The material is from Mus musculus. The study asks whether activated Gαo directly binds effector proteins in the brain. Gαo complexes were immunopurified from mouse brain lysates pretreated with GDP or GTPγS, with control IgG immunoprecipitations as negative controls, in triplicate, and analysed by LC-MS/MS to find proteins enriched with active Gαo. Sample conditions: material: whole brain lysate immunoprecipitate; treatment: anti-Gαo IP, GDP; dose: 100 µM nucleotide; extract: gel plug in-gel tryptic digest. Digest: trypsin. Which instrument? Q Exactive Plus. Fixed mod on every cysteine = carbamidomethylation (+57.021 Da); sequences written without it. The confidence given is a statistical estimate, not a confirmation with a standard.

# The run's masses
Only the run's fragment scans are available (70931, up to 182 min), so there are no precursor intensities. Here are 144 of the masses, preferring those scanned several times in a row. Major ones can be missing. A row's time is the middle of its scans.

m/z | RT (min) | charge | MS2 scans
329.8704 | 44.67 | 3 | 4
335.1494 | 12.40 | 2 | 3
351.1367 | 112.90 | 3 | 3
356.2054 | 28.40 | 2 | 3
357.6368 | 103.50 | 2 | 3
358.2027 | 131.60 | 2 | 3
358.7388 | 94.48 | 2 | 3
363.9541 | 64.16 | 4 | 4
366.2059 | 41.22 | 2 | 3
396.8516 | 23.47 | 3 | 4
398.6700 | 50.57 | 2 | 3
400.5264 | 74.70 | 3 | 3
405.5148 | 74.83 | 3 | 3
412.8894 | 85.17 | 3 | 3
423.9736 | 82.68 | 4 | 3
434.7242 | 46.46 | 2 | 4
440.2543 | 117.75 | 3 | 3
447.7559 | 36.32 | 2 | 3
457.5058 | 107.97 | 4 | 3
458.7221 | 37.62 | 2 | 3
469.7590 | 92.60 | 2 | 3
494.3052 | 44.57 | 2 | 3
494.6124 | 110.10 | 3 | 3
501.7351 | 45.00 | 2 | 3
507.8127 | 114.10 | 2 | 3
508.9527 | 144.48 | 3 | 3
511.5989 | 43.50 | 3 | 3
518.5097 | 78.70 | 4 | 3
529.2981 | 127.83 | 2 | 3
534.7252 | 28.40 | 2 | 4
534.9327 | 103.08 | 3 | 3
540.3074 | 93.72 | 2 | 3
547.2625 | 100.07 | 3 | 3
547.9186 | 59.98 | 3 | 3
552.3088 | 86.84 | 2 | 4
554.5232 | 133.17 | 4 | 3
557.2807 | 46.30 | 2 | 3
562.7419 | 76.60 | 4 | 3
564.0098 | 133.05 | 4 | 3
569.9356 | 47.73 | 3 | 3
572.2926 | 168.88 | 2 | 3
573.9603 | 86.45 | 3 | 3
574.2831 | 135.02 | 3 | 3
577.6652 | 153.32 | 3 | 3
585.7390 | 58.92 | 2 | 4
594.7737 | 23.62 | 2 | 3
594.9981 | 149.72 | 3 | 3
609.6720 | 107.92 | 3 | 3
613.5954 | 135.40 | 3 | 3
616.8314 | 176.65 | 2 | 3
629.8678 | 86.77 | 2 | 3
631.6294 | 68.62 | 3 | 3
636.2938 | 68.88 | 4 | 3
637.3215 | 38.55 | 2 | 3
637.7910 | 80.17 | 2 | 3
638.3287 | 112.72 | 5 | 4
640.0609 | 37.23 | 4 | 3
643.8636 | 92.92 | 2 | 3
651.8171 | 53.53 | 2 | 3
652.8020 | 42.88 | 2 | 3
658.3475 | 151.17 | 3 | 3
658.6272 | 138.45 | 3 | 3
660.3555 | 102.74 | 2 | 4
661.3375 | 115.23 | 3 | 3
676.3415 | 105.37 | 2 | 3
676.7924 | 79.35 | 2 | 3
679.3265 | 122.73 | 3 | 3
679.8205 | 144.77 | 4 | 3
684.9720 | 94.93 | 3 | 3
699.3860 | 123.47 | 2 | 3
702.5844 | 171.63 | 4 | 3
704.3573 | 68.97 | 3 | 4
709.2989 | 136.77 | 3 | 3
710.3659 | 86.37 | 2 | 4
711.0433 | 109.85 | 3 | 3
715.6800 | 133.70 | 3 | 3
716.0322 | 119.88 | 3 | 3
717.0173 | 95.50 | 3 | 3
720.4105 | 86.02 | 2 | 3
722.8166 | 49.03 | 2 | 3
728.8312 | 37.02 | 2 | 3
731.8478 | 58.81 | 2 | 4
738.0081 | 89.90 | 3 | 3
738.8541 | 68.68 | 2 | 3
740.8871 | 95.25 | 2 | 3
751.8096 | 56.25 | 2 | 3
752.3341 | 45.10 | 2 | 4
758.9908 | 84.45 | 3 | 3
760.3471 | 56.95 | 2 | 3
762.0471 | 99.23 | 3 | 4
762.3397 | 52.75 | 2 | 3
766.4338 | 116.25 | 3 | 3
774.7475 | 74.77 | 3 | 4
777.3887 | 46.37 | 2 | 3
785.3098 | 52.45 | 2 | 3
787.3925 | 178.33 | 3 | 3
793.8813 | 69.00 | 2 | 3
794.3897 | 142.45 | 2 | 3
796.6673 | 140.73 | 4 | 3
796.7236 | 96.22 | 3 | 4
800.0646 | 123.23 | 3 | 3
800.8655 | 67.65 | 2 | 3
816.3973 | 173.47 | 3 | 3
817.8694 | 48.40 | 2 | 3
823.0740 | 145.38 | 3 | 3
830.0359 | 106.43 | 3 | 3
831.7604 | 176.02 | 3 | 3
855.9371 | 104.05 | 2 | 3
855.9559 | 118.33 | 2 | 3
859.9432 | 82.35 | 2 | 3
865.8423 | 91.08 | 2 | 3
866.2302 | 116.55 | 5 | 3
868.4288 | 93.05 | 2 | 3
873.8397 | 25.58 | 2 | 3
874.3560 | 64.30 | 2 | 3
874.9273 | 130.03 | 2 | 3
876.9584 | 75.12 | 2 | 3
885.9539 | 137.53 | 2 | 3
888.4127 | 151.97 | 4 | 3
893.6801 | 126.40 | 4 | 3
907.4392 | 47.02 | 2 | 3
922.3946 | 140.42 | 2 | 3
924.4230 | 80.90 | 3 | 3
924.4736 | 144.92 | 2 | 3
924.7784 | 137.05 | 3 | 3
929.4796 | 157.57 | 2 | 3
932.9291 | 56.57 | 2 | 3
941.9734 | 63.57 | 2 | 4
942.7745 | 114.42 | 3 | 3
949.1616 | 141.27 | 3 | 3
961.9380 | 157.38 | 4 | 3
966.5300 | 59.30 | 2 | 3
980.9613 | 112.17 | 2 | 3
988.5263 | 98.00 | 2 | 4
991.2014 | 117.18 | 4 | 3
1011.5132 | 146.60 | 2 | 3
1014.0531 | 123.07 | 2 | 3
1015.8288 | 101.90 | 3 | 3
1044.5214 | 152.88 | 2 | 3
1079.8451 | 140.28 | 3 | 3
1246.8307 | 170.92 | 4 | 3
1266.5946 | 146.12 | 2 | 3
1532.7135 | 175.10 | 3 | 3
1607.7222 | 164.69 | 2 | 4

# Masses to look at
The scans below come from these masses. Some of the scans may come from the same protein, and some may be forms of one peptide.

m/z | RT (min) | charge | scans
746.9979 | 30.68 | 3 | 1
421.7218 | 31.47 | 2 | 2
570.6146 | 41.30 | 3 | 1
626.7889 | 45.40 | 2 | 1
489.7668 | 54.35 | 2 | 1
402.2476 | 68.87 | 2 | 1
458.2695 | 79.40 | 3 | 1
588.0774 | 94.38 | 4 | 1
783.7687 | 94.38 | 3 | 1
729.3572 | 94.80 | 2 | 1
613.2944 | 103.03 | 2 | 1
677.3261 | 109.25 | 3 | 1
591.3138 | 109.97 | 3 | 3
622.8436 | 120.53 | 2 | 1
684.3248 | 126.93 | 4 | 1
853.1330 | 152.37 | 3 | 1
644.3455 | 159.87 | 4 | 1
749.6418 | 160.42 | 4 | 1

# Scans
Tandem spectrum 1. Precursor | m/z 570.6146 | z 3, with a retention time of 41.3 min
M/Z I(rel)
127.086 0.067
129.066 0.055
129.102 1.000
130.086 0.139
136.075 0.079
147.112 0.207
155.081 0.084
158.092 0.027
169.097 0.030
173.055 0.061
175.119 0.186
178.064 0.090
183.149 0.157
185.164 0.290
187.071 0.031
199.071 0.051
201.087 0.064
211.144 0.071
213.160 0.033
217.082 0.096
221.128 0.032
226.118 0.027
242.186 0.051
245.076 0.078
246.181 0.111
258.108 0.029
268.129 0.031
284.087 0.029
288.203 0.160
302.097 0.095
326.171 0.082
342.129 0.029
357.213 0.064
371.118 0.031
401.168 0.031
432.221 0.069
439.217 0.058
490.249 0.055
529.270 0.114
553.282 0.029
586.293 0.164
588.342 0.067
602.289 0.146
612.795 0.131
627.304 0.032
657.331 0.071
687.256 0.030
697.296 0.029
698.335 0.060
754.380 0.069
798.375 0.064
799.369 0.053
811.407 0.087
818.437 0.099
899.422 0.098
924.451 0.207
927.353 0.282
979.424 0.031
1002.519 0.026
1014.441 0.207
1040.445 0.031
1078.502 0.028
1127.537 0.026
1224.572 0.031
Peak annotations:
147.112: y1+ +K
246.181: y2+ +V
490.249: y4+ +DE
627.304: y5+ +H
798.375: y7+ +GN
899.422: y8+ +T
1014.441: y9+ +D
1127.537: y10+ +I
1224.572: y11+ +P
612.795: y11++
242.186: b2+ +IK
357.213: b3+ +D
811.407: b7+
129.102: y1-H2O+
130.086: y1-NH3+
602.289: b11-NH3++
326.171: internal PID
342.129: internal DEP
Best match: IKDEPIDTGNHDEVK - firm

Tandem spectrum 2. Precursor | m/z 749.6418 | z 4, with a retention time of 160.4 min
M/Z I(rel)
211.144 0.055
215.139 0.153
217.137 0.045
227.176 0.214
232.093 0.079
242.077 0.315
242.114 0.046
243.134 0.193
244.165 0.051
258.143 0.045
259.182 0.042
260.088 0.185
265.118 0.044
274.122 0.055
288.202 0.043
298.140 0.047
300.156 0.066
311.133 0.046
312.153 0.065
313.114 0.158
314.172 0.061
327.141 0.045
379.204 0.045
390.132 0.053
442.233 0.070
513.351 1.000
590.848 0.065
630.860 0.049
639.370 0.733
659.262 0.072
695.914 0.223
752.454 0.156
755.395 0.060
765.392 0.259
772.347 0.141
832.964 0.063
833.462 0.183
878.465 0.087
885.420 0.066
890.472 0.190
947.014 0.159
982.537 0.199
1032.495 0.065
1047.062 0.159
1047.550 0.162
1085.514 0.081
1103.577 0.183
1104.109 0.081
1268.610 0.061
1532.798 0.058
Peak annotations: no assignments
Best match: unidentified

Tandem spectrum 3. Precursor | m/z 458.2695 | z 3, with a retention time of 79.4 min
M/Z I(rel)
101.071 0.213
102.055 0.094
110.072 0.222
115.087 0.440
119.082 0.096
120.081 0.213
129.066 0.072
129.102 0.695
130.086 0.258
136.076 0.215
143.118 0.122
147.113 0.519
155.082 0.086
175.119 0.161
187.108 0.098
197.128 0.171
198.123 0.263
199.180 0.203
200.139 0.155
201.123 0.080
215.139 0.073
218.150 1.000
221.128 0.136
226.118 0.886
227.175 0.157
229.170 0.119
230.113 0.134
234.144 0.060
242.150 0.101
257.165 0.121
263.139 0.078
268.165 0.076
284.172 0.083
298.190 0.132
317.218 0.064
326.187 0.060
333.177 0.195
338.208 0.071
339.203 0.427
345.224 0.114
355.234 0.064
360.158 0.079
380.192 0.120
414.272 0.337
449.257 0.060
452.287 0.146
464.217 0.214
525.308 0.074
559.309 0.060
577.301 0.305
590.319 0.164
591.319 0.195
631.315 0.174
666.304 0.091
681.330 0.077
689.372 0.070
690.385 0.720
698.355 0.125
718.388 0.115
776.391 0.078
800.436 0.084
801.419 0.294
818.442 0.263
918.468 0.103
Peak annotations:
147.113: y1+ +K
317.218: y3+ +GL
414.272: y4+ +P
380.192: b3+ +LEH
718.388: b6+ +PLQ
129.102: y1-H2O+
130.086: y1-NH3+
215.139: a2+
101.071: imm(Q)
102.055: imm(E)
110.072: imm(H)
Best match: LEHPLQLQPGLK - firm

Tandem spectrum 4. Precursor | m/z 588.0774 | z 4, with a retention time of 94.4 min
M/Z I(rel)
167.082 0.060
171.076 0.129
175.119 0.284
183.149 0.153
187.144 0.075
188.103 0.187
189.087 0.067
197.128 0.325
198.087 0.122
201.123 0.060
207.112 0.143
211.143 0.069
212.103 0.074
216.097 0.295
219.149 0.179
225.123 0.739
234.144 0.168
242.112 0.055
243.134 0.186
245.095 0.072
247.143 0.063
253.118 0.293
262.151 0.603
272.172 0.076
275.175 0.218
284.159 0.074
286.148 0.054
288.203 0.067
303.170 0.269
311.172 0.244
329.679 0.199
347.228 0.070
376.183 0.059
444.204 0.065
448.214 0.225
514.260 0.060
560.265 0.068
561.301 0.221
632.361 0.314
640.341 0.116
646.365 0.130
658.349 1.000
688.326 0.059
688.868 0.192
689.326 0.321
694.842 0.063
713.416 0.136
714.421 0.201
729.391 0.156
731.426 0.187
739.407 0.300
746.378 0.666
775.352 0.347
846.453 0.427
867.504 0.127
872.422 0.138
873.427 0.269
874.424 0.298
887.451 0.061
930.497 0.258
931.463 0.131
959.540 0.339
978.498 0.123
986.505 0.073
Peak annotations:
175.119: y1+ +R
262.151: y2+ +S
448.214: y4+ +AD
561.301: y5+ +L
658.349: y6+ +P
329.679: y6++
729.391: y7+ +A
887.451: y9+ +SA
286.148: b2+ +RE
640.341: b6+
739.407: b7+ +V
867.504: b8+ +K
216.097: y4-NH3++
212.103: b4-NH3++
242.112: internal PGS
311.172: internal PNV
Best match: REPGSIVKPNVLTASAAPLADSR - firm

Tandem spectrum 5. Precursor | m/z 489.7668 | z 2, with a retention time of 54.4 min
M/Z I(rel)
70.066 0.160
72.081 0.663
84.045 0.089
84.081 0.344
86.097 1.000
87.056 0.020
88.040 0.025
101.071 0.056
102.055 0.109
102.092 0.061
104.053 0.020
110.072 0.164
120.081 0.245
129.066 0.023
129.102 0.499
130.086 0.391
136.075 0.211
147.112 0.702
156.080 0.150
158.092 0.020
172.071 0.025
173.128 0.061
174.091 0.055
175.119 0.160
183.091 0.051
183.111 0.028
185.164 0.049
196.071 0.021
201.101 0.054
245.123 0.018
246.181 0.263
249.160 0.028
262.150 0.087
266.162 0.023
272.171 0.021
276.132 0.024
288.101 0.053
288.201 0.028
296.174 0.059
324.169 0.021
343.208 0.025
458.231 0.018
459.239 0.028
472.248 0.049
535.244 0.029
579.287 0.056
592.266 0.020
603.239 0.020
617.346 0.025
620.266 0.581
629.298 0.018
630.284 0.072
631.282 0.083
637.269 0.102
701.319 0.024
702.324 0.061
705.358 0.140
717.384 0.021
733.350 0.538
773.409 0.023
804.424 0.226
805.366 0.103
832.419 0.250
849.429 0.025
Peak annotations:
147.112: y1+ +K
246.181: y2+ +V
617.346: y5+ +EEI
620.266: b4+
733.350: b5+ +I
832.419: b6+ +V
129.102: y1-H2O+
130.086: y1-NH3+
603.239: b4-NH3+
705.358: a5+
804.424: a6+
72.081: imm(V)
84.045: imm(E-H2O)
84.081: imm(K-NH3)
86.097: imm(L/I)
102.055: imm(E)
136.075: imm(Y)
Best match: [Acetyl]-RYEEIVK - fair

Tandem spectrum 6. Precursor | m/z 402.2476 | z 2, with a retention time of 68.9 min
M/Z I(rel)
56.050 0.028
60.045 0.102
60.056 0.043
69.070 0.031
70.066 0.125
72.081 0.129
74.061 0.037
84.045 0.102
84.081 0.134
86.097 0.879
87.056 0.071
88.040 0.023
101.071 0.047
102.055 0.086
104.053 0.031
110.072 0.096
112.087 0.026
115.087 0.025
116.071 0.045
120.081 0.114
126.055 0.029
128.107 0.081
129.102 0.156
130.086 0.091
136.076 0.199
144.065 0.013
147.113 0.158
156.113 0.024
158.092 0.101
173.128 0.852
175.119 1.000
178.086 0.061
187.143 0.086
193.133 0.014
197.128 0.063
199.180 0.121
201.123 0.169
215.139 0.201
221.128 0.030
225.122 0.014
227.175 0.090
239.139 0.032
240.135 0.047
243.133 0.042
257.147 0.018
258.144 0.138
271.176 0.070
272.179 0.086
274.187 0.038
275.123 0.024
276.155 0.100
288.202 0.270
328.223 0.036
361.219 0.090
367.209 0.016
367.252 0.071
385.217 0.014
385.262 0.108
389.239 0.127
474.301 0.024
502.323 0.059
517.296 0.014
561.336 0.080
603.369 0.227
Peak annotations:
147.113: y1+ +K
276.155: y2+ +E
389.239: y3+ +I
502.323: y4+ +L
603.369: y5+ +T
201.123: b2+ +SL
129.102: y1-H2O+
130.086: y1-NH3+
258.144: y2-H2O+
60.045: a1+
173.128: a2+
328.223: internal LTL
74.061: imm(T)
84.045: imm(E-H2O)
84.081: imm(K-NH3)
86.097: imm(L/I)
102.055: imm(E)
Best match: SLTLIEK - firm

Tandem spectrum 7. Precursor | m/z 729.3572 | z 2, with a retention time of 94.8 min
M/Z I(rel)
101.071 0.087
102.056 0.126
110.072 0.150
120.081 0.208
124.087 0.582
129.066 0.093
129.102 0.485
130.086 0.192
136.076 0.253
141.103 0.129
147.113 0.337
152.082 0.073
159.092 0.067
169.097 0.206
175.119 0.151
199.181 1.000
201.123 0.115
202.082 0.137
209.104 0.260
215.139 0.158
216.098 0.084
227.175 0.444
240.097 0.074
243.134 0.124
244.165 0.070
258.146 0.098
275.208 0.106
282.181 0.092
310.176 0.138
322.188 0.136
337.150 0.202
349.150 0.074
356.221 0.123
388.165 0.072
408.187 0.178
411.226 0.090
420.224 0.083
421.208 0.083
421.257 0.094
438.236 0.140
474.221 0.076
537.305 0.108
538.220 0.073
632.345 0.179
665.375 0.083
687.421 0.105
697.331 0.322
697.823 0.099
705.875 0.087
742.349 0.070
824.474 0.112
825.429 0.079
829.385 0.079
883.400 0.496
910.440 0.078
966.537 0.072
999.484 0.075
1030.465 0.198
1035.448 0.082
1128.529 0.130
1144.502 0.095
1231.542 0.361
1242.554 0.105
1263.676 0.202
Peak annotations:
147.113: y1+ +K
310.176: y2+ +Y
438.236: y3+ +Q
537.305: y4+ +V
697.331: y5+ +C
883.400: y7+ +GE
1030.465: y8+ +F
1144.502: y9+ +N
1231.542: y10+ +S
227.175: b2+ +LL
632.345: b6+
129.102: y1-H2O+
130.086: y1-NH3+
420.224: y3-H2O+
421.208: y3-NH3+
411.226: b4-NH3+
199.181: a2+
201.123: internal LS
202.082: internal SN
349.150: internal SNF
388.165: internal CVQ
101.071: imm(Q)
102.056: imm(E)
120.081: imm(F)
136.076: imm(Y)
Best match: LLSNFGECVQYK - firm

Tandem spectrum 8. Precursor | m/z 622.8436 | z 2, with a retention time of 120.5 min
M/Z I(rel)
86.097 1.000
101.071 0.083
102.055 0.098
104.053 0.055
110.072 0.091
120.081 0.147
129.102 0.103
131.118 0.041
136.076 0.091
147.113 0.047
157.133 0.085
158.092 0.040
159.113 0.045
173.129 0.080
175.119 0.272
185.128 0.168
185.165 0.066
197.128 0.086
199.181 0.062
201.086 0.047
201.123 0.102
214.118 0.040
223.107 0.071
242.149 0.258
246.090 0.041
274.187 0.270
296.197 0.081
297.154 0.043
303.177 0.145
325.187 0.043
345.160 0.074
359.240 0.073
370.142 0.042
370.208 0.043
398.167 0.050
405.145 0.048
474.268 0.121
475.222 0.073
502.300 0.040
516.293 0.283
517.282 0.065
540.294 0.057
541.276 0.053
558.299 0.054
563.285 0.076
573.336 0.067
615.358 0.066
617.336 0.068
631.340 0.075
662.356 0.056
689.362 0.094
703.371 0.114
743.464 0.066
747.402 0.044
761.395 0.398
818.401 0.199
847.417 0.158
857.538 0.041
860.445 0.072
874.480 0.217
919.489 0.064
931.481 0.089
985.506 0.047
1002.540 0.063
Peak annotations:
175.119: y1+ +R
303.177: y2+ +Q
703.371: y6+
818.401: y7+ +D
931.481: y8+ +L
201.123: b2+ +LS
158.092: y1-NH3+
296.197: b3-H2O+
173.129: a2+
86.097: imm(L/I)
101.071: imm(Q)
Best match: LSLLDSVVDQR - good
Probably co-isolated: GALQLGMVDIAR (2+), giving b3+ 242.149, y3+ 359.240, b4+ 370.208, y4+ 474.268, y5+ 573.336, y7+ 761.395, y8+ 874.480, y9+ 1002.540

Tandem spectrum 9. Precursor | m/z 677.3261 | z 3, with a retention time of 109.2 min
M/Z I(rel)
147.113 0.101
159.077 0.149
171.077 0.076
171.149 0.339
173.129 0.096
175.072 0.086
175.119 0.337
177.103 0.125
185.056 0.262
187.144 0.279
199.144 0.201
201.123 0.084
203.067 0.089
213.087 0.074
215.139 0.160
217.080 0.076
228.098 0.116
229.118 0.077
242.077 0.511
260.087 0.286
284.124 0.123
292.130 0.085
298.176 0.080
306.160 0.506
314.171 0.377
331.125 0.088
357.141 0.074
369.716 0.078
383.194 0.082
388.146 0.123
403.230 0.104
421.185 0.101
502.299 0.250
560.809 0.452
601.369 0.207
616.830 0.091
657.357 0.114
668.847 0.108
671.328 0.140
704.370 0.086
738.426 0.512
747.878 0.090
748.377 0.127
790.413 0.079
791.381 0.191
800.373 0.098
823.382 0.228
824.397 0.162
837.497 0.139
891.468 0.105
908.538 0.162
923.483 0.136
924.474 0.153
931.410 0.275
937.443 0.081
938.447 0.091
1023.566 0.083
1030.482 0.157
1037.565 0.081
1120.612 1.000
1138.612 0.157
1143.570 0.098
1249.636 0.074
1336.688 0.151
Peak annotations:
175.119: y1+ +R
306.160: y2+ +M
421.185: y3+ +D
671.328: y5+ +HL
800.373: y6+ +E
931.410: y7+ +M
1030.482: y8+ +V
1143.570: y9+ +L
823.382: y15++
199.144: b2+ +VV
314.171: b3+ +D
791.381: y15-CH4SO++
171.149: a2+
284.124: internal DAP
383.194: internal VDAP
Best match: VVDAPGGGSM[Oxidation]LVMEHLDMR - good
Probably co-isolated: DSGAGFSASEPDAVHVVLDR (3+), giving b2+ 203.067, b3+ 260.087, b4+ 331.125, b5+ 388.146, y3+ 403.230, y4+ 502.299, y5+ 601.369, y6+ 738.426, y7+ 837.497, y8+ 908.538, y9+ 1023.566, y10+ 1120.612, y12+ 1336.688

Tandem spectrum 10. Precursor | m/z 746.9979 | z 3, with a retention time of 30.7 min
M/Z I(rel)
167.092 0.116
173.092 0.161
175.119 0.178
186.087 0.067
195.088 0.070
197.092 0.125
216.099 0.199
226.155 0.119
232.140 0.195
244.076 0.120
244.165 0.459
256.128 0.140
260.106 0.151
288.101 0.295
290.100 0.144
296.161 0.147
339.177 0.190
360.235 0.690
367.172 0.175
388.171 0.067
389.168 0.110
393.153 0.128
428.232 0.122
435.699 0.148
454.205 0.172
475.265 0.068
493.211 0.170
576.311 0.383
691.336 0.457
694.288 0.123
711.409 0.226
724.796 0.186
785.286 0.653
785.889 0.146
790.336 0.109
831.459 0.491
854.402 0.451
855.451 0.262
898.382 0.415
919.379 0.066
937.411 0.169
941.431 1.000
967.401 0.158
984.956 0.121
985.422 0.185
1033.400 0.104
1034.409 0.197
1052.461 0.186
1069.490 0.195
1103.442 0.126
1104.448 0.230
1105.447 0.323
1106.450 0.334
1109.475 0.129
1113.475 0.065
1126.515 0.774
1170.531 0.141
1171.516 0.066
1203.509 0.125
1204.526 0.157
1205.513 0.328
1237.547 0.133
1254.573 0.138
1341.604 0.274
Peak annotations:
175.119: y1+ +R
232.140: y2+ +G
360.235: y3+ +K
475.265: y4+ +D
576.311: y5+ +T
691.336: y6+ +D
854.402: y7+ +Y
941.431: y8+ +S
1069.490: y9+ +Q
1126.515: y10+ +G
1254.573: y11+ +Q
1341.604: y12+ +S
173.092: b2+ +AT
367.172: b4+ +GH
454.205: b5+ +S
393.153: b9++
898.382: b10+ +I
985.422: b11+ +S
493.211: b11++
1113.475: b12+ +Q
1052.461: y9-NH3+
1109.475: y10-NH3+
1237.547: y11-NH3+
967.401: b11-H2O+
339.177: a4+
167.092: internal GH-CO
186.087: internal QG
195.088: internal GH
216.099: internal SQ
Best match: ATGHSGGGCISQGQSYDTDKGR - firm

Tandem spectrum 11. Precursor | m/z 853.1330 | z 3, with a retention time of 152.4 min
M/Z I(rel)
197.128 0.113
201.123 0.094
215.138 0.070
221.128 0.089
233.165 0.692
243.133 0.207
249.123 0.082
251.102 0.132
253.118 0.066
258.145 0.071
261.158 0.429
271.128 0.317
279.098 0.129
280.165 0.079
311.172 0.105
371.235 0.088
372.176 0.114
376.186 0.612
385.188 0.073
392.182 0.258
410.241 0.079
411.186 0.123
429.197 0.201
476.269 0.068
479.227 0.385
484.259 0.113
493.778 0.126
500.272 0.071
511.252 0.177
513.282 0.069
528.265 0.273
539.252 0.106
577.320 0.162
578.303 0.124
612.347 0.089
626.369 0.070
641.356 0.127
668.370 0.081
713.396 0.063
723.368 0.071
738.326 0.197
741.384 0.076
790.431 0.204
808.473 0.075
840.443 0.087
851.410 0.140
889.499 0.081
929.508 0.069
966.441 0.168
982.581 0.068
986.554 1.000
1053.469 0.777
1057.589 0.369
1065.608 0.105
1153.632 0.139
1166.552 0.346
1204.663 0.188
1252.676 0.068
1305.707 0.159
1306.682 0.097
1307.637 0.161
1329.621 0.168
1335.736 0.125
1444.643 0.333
Peak annotations:
476.269: y4+
577.320: y5+ +T
790.431: y7+ +NV
889.499: y8+ +V
986.554: y9+ +P
493.778: y9++
1057.589: y10+ +A
1204.663: y11+ +F
1305.707: y12+ +T
271.128: b2+ +[Acetyl]-VE
372.176: b3+ +T
429.197: b4+ +G
528.265: b5+ +V
641.356: b6+ +L
1153.632: b11+
253.118: b2-H2O+
411.186: b4-H2O+
1335.736: b13-H2O+
668.370: b13-H2O++
243.133: a2+
500.272: a5+
258.145: internal TGV
311.172: internal PVN
385.188: internal PGMV
410.241: internal PVNV
484.259: internal PGMVV
Best match: [Acetyl]-VETGVLKPGMVVTFAPVNVTTEVK - good

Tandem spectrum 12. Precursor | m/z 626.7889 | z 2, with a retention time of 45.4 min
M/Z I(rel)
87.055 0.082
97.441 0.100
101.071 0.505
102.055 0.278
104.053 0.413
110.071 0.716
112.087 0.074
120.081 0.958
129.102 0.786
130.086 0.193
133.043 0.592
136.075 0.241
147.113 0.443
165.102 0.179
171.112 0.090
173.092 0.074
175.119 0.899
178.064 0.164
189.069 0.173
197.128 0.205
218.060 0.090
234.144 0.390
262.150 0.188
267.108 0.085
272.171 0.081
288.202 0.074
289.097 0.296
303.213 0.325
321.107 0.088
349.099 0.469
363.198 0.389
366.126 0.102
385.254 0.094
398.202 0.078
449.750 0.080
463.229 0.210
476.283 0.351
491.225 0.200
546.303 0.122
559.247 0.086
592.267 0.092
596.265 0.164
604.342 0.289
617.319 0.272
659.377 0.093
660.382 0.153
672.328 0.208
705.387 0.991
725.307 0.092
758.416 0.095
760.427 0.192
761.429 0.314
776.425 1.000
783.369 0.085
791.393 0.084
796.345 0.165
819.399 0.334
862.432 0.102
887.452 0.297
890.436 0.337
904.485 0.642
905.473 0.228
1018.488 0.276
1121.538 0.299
Peak annotations:
175.119: y1+ +R
262.150: y2+ +S
363.198: y3+ +T
476.283: y4+ +L
604.342: y5+ +Q
705.387: y6+ +T
776.425: y7+ +A
904.485: y8+ +Q
1121.538: y10+ +GC
189.069: b2+ +MG
349.099: b3+ +C
758.416: y7-H2O+
887.452: y8-NH3+
321.107: a3+
101.071: imm(Q)
104.053: imm(M)
112.087: imm(R-NH3)
133.043: imm(C(cam))
Best match: MGCQATQLTSR - good

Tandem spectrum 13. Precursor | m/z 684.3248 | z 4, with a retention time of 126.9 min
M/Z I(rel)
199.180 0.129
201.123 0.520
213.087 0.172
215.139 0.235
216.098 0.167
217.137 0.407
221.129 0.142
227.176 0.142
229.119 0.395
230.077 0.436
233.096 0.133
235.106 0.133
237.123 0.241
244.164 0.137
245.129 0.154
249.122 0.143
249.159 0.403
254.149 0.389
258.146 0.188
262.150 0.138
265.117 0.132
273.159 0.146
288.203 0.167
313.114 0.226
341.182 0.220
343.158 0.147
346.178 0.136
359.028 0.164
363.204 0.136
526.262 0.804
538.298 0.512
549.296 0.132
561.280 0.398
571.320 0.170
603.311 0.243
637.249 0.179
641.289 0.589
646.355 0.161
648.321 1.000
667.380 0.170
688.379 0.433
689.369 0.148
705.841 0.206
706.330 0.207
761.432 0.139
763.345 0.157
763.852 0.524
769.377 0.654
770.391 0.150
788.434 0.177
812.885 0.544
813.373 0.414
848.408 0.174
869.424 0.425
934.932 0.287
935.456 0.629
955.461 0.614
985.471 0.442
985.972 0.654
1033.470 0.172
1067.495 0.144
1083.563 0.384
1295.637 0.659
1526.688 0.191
Peak annotations:
262.150: y2+ +SR
526.262: y4+ +YT
641.289: y5+ +D
769.377: y6+ +K
955.461: y7+ +W
1083.563: y8+ +K
1295.637: y10+ +PD
648.321: y10++
705.841: y11++ +D
763.345: y12++ +D
812.885: y13++ +V
869.424: y14++ +L
985.471: y16++ +TM
254.149: b3-H2O+
244.164: a3+
201.123: internal SI
213.087: internal DP
216.098: internal NT
229.119: internal ID
230.077: internal DN
233.096: internal TM
237.123: internal TY-CO
265.117: internal TY
341.182: internal PDK
346.178: internal TML
985.972: y16++ isotope
Best match: ASIDNTYTMLVDDPDKWKDYTSR - firm

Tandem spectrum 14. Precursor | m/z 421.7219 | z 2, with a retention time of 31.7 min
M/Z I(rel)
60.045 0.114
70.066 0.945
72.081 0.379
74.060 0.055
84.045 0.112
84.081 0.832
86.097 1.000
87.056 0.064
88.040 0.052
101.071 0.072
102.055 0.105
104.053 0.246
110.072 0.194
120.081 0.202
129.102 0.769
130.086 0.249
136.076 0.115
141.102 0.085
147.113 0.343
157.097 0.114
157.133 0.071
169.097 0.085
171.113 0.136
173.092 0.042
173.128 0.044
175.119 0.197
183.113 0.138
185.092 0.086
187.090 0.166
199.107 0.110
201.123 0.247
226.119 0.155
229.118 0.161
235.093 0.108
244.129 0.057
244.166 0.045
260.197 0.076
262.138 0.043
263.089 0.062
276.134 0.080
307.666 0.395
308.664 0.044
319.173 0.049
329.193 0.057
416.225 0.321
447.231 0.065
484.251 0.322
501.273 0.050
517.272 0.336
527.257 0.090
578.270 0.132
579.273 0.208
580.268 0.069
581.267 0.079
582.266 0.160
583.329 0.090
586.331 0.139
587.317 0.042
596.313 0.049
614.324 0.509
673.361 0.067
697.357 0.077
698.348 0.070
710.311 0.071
Peak annotations:
175.119: y1+ +R
329.193: y3+ +GP
416.225: y4+ +S
517.272: y5+ +T
614.324: y6+ +P
307.666: y6++
229.118: b2+ +LD
596.313: y6-H2O+
201.123: a2+
60.045: imm(S)
70.066: imm(P)
74.060: imm(T)
86.097: imm(L/I)
88.040: imm(D)
Best match: LDPTSGPR - firm

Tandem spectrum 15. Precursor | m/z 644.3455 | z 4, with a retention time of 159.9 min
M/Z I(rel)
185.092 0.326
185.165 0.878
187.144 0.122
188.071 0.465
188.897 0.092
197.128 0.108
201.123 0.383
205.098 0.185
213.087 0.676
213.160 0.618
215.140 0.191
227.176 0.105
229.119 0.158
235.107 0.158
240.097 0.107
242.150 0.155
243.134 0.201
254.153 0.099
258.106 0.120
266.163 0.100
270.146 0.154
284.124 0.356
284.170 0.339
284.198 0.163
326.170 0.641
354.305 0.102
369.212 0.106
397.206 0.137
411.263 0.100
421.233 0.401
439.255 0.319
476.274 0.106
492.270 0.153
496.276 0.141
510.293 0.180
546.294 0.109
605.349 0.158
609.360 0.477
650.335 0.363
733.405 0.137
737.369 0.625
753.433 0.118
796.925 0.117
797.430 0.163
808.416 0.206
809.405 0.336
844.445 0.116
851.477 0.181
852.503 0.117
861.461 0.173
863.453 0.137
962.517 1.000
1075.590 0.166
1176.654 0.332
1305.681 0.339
Peak annotations:
284.170: y2+ +HK
421.233: y3+ +H
492.270: y4+ +A
605.349: y5+ +L
733.405: y6+ +Q
861.461: y7+ +Q
962.517: y8+ +T
1075.590: y9+ +I
1176.654: y10+ +T
1305.681: y11+ +E
796.925: y14++ +SSL
213.160: b2+ +LV
284.198: b3+ +A
496.276: b5+ +PD
609.360: b6+ +L
851.477: b8+ +LE
266.163: y2-H2O+
844.445: y7-NH3+
185.165: a2+
185.092: internal PD-CO
187.144: internal TI-CO
197.128: internal TI-H2O
201.123: internal SL
213.087: internal PD
215.140: internal TI
227.176: internal LL
229.119: internal DL
242.150: internal QL
243.134: internal LE
284.124: internal APD
326.170: internal PDL
397.206: internal APDL
439.255: internal PDLL
797.430: y14++ isotope
Best match: LVAPDLLEMSSLETITQQLAHHK - firm

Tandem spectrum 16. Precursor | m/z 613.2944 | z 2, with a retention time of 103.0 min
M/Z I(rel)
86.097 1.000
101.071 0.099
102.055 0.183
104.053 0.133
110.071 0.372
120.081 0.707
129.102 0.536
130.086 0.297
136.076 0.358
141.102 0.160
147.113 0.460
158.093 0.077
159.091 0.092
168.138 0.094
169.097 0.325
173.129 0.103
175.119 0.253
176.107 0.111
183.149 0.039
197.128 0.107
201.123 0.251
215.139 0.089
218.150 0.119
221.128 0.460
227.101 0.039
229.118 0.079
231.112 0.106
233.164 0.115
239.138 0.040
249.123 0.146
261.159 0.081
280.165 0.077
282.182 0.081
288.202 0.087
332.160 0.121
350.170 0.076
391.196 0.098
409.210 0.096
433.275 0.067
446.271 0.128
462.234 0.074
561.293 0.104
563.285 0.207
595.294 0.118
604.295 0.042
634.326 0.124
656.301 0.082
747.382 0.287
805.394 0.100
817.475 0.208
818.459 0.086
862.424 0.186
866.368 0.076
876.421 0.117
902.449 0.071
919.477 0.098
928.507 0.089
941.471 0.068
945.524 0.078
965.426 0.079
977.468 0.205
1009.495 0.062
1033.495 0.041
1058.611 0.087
Peak annotations:
175.119: y1+ +R
446.271: y4+ +SLA
561.293: y5+ +D
747.382: y6+ +W
876.421: y7+ +E
977.468: y8+ +T
249.123: b2+ +FT
350.170: b3+ +T
158.093: y1-NH3+
231.112: b2-H2O+
332.160: b3-H2O+
221.128: a2+
604.295: precursor-H2O++
86.097: imm(L/I)
102.055: imm(E)
120.081: imm(F)
159.091: imm(W)
Best match: FTTEWDSLAR - firm

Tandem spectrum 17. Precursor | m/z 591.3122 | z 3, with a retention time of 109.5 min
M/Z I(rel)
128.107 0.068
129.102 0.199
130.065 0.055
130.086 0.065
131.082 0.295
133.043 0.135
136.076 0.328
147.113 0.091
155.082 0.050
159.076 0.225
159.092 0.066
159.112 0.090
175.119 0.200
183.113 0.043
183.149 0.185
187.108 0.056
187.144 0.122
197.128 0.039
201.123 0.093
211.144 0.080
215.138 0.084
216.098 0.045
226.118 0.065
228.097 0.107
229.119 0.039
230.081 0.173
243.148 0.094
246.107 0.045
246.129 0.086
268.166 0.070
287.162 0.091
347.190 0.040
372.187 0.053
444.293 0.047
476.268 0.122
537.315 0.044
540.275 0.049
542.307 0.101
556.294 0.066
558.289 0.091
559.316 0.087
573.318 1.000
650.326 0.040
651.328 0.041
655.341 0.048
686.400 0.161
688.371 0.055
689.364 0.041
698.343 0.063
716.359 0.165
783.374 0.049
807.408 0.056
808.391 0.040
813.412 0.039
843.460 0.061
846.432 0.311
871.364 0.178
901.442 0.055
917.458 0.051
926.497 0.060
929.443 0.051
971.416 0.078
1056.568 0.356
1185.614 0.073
Peak annotations:
175.119: y1+ +R
476.268: y4+ +GIM
573.318: y5+ +P
287.162: y5++
686.400: y6+ +L
846.432: y7+ +C
1056.568: y9+ +PI
1185.614: y10+ +E
159.076: b2+ +SA
246.107: b3+ +S
716.359: b7+
813.412: b8+ +P
926.497: b9+ +I
556.294: y5-NH3+
228.097: b3-H2O+
698.343: b7-H2O+
131.082: a2+
155.082: internal PG
159.112: internal SV-CO
183.149: internal PI-CO
187.108: internal SV
211.144: internal PI
243.148: internal NK
268.166: internal LPG
372.187: internal NKE
133.043: imm(C(cam))
Best match: SASVNKEPICLPGIMR - firm

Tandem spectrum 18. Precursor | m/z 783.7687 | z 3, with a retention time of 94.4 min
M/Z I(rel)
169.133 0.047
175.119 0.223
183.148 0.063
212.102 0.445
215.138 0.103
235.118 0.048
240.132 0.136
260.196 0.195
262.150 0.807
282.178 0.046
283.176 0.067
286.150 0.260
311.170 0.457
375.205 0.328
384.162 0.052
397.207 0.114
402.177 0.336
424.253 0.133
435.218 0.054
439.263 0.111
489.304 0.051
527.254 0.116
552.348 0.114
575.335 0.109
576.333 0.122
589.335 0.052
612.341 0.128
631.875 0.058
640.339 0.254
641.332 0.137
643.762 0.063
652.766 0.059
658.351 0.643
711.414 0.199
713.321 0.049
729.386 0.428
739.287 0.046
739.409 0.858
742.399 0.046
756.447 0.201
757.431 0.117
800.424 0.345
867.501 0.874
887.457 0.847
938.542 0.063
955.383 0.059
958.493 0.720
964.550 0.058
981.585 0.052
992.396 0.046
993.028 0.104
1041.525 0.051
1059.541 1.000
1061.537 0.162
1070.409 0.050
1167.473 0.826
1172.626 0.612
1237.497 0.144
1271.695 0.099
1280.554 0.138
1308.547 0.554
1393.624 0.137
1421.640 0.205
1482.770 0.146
The same neutral mass as scan 4, at another charge and at about the same time. The peaks in common include scan 4's b6+, b7+, b8+, y1+, y2+, y6+, y7+ and y9+.
Peak annotations:
175.119: y1+ +R
262.150: y2+ +S
658.351: y6+
729.386: y7+ +A
800.424: y8+ +A
887.457: y9+ +S
958.493: y10+ +A
1059.541: y11+ +T
1172.626: y12+ +L
1271.695: y13+ +V
286.150: b2+ +RE
527.254: b5+ +PGS
640.339: b6+ +I
739.409: b7+ +V
867.501: b8+ +K
964.550: b9+ +P
589.335: b11++ +NV
1041.525: y11-H2O+
212.102: b4-NH3++
612.341: a6+
711.414: a7+
215.138: internal LT
240.132: internal AAP
311.170: internal PNV
397.207: internal PLAD
424.253: internal PNVL
439.263: internal VKPN
Best match: REPGSIVKPNVLTASAAPLADSR - firm

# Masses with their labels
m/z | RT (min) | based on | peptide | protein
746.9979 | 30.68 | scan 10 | ATGHSGGGCISQGQSYDTDKGR | Fn3krp
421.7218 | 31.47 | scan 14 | LDPTSGPR | Lmo7
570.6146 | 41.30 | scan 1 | IKDEPIDTGNHDEVK | Syne1
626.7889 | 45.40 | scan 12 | MGCQATQLTSR | Syne1
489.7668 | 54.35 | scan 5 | [Acetyl]-RYEEIVK (uncertain) | Eef1a1, if the peptide is right
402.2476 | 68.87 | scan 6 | SLTLIEK | Syne1 (or a close relative)
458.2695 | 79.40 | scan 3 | LEHPLQLQPGLK | Syne1
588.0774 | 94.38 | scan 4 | REPGSIVKPNVLTASAAPLADSR | Ppp1r12c
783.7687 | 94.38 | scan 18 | REPGSIVKPNVLTASAAPLADSR | Ppp1r12c
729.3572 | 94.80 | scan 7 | LLSNFGECVQYK | Syne1
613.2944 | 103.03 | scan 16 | FTTEWDSLAR | Syne1
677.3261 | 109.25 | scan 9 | VVDAPGGGSM[Oxidation]LVMEHLDMR | Fn3krp
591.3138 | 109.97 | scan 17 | SASVNKEPICLPGIMR | Lmo7
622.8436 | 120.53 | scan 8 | LSLLDSVVDQR | Syne1
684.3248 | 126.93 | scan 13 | ASIDNTYTMLVDDPDKWKDYTSR | Syne1
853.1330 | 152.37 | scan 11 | [Acetyl]-VETGVLKPGMVVTFAPVNVTTEVK | Eef1a1
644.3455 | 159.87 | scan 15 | LVAPDLLEMSSLETITQQLAHHK | Syne1
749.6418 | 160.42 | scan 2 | unknown | -

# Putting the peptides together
- Scans 1, 3, 6, 7, 8, 12, 13, 15 and 16: 9 peptides of Nesprin-1 (Syne1, Q6ZWR6). These scans cover residues 868-874, 1110-1132, 1150-1164, 1227-1238, 2754-2765, 3673-3683, 3943-3965, 4254-4263 and 6468-6478 of its 8799 residues. 1 of the peptides could also come from a close relative.
- Scans 9 and 10: 2 peptides of Ketosamine-3-kinase (Fn3krp, Q8K274). These scans cover residues 16-37 and 76-94 of its 309 residues.
- Scans 14 and 17: 2 peptides of LIM domain only 7 (Lmo7, A0AAQ4VMW3). These scans cover residues 423-430 and 1528-1543 of its 1713 residues.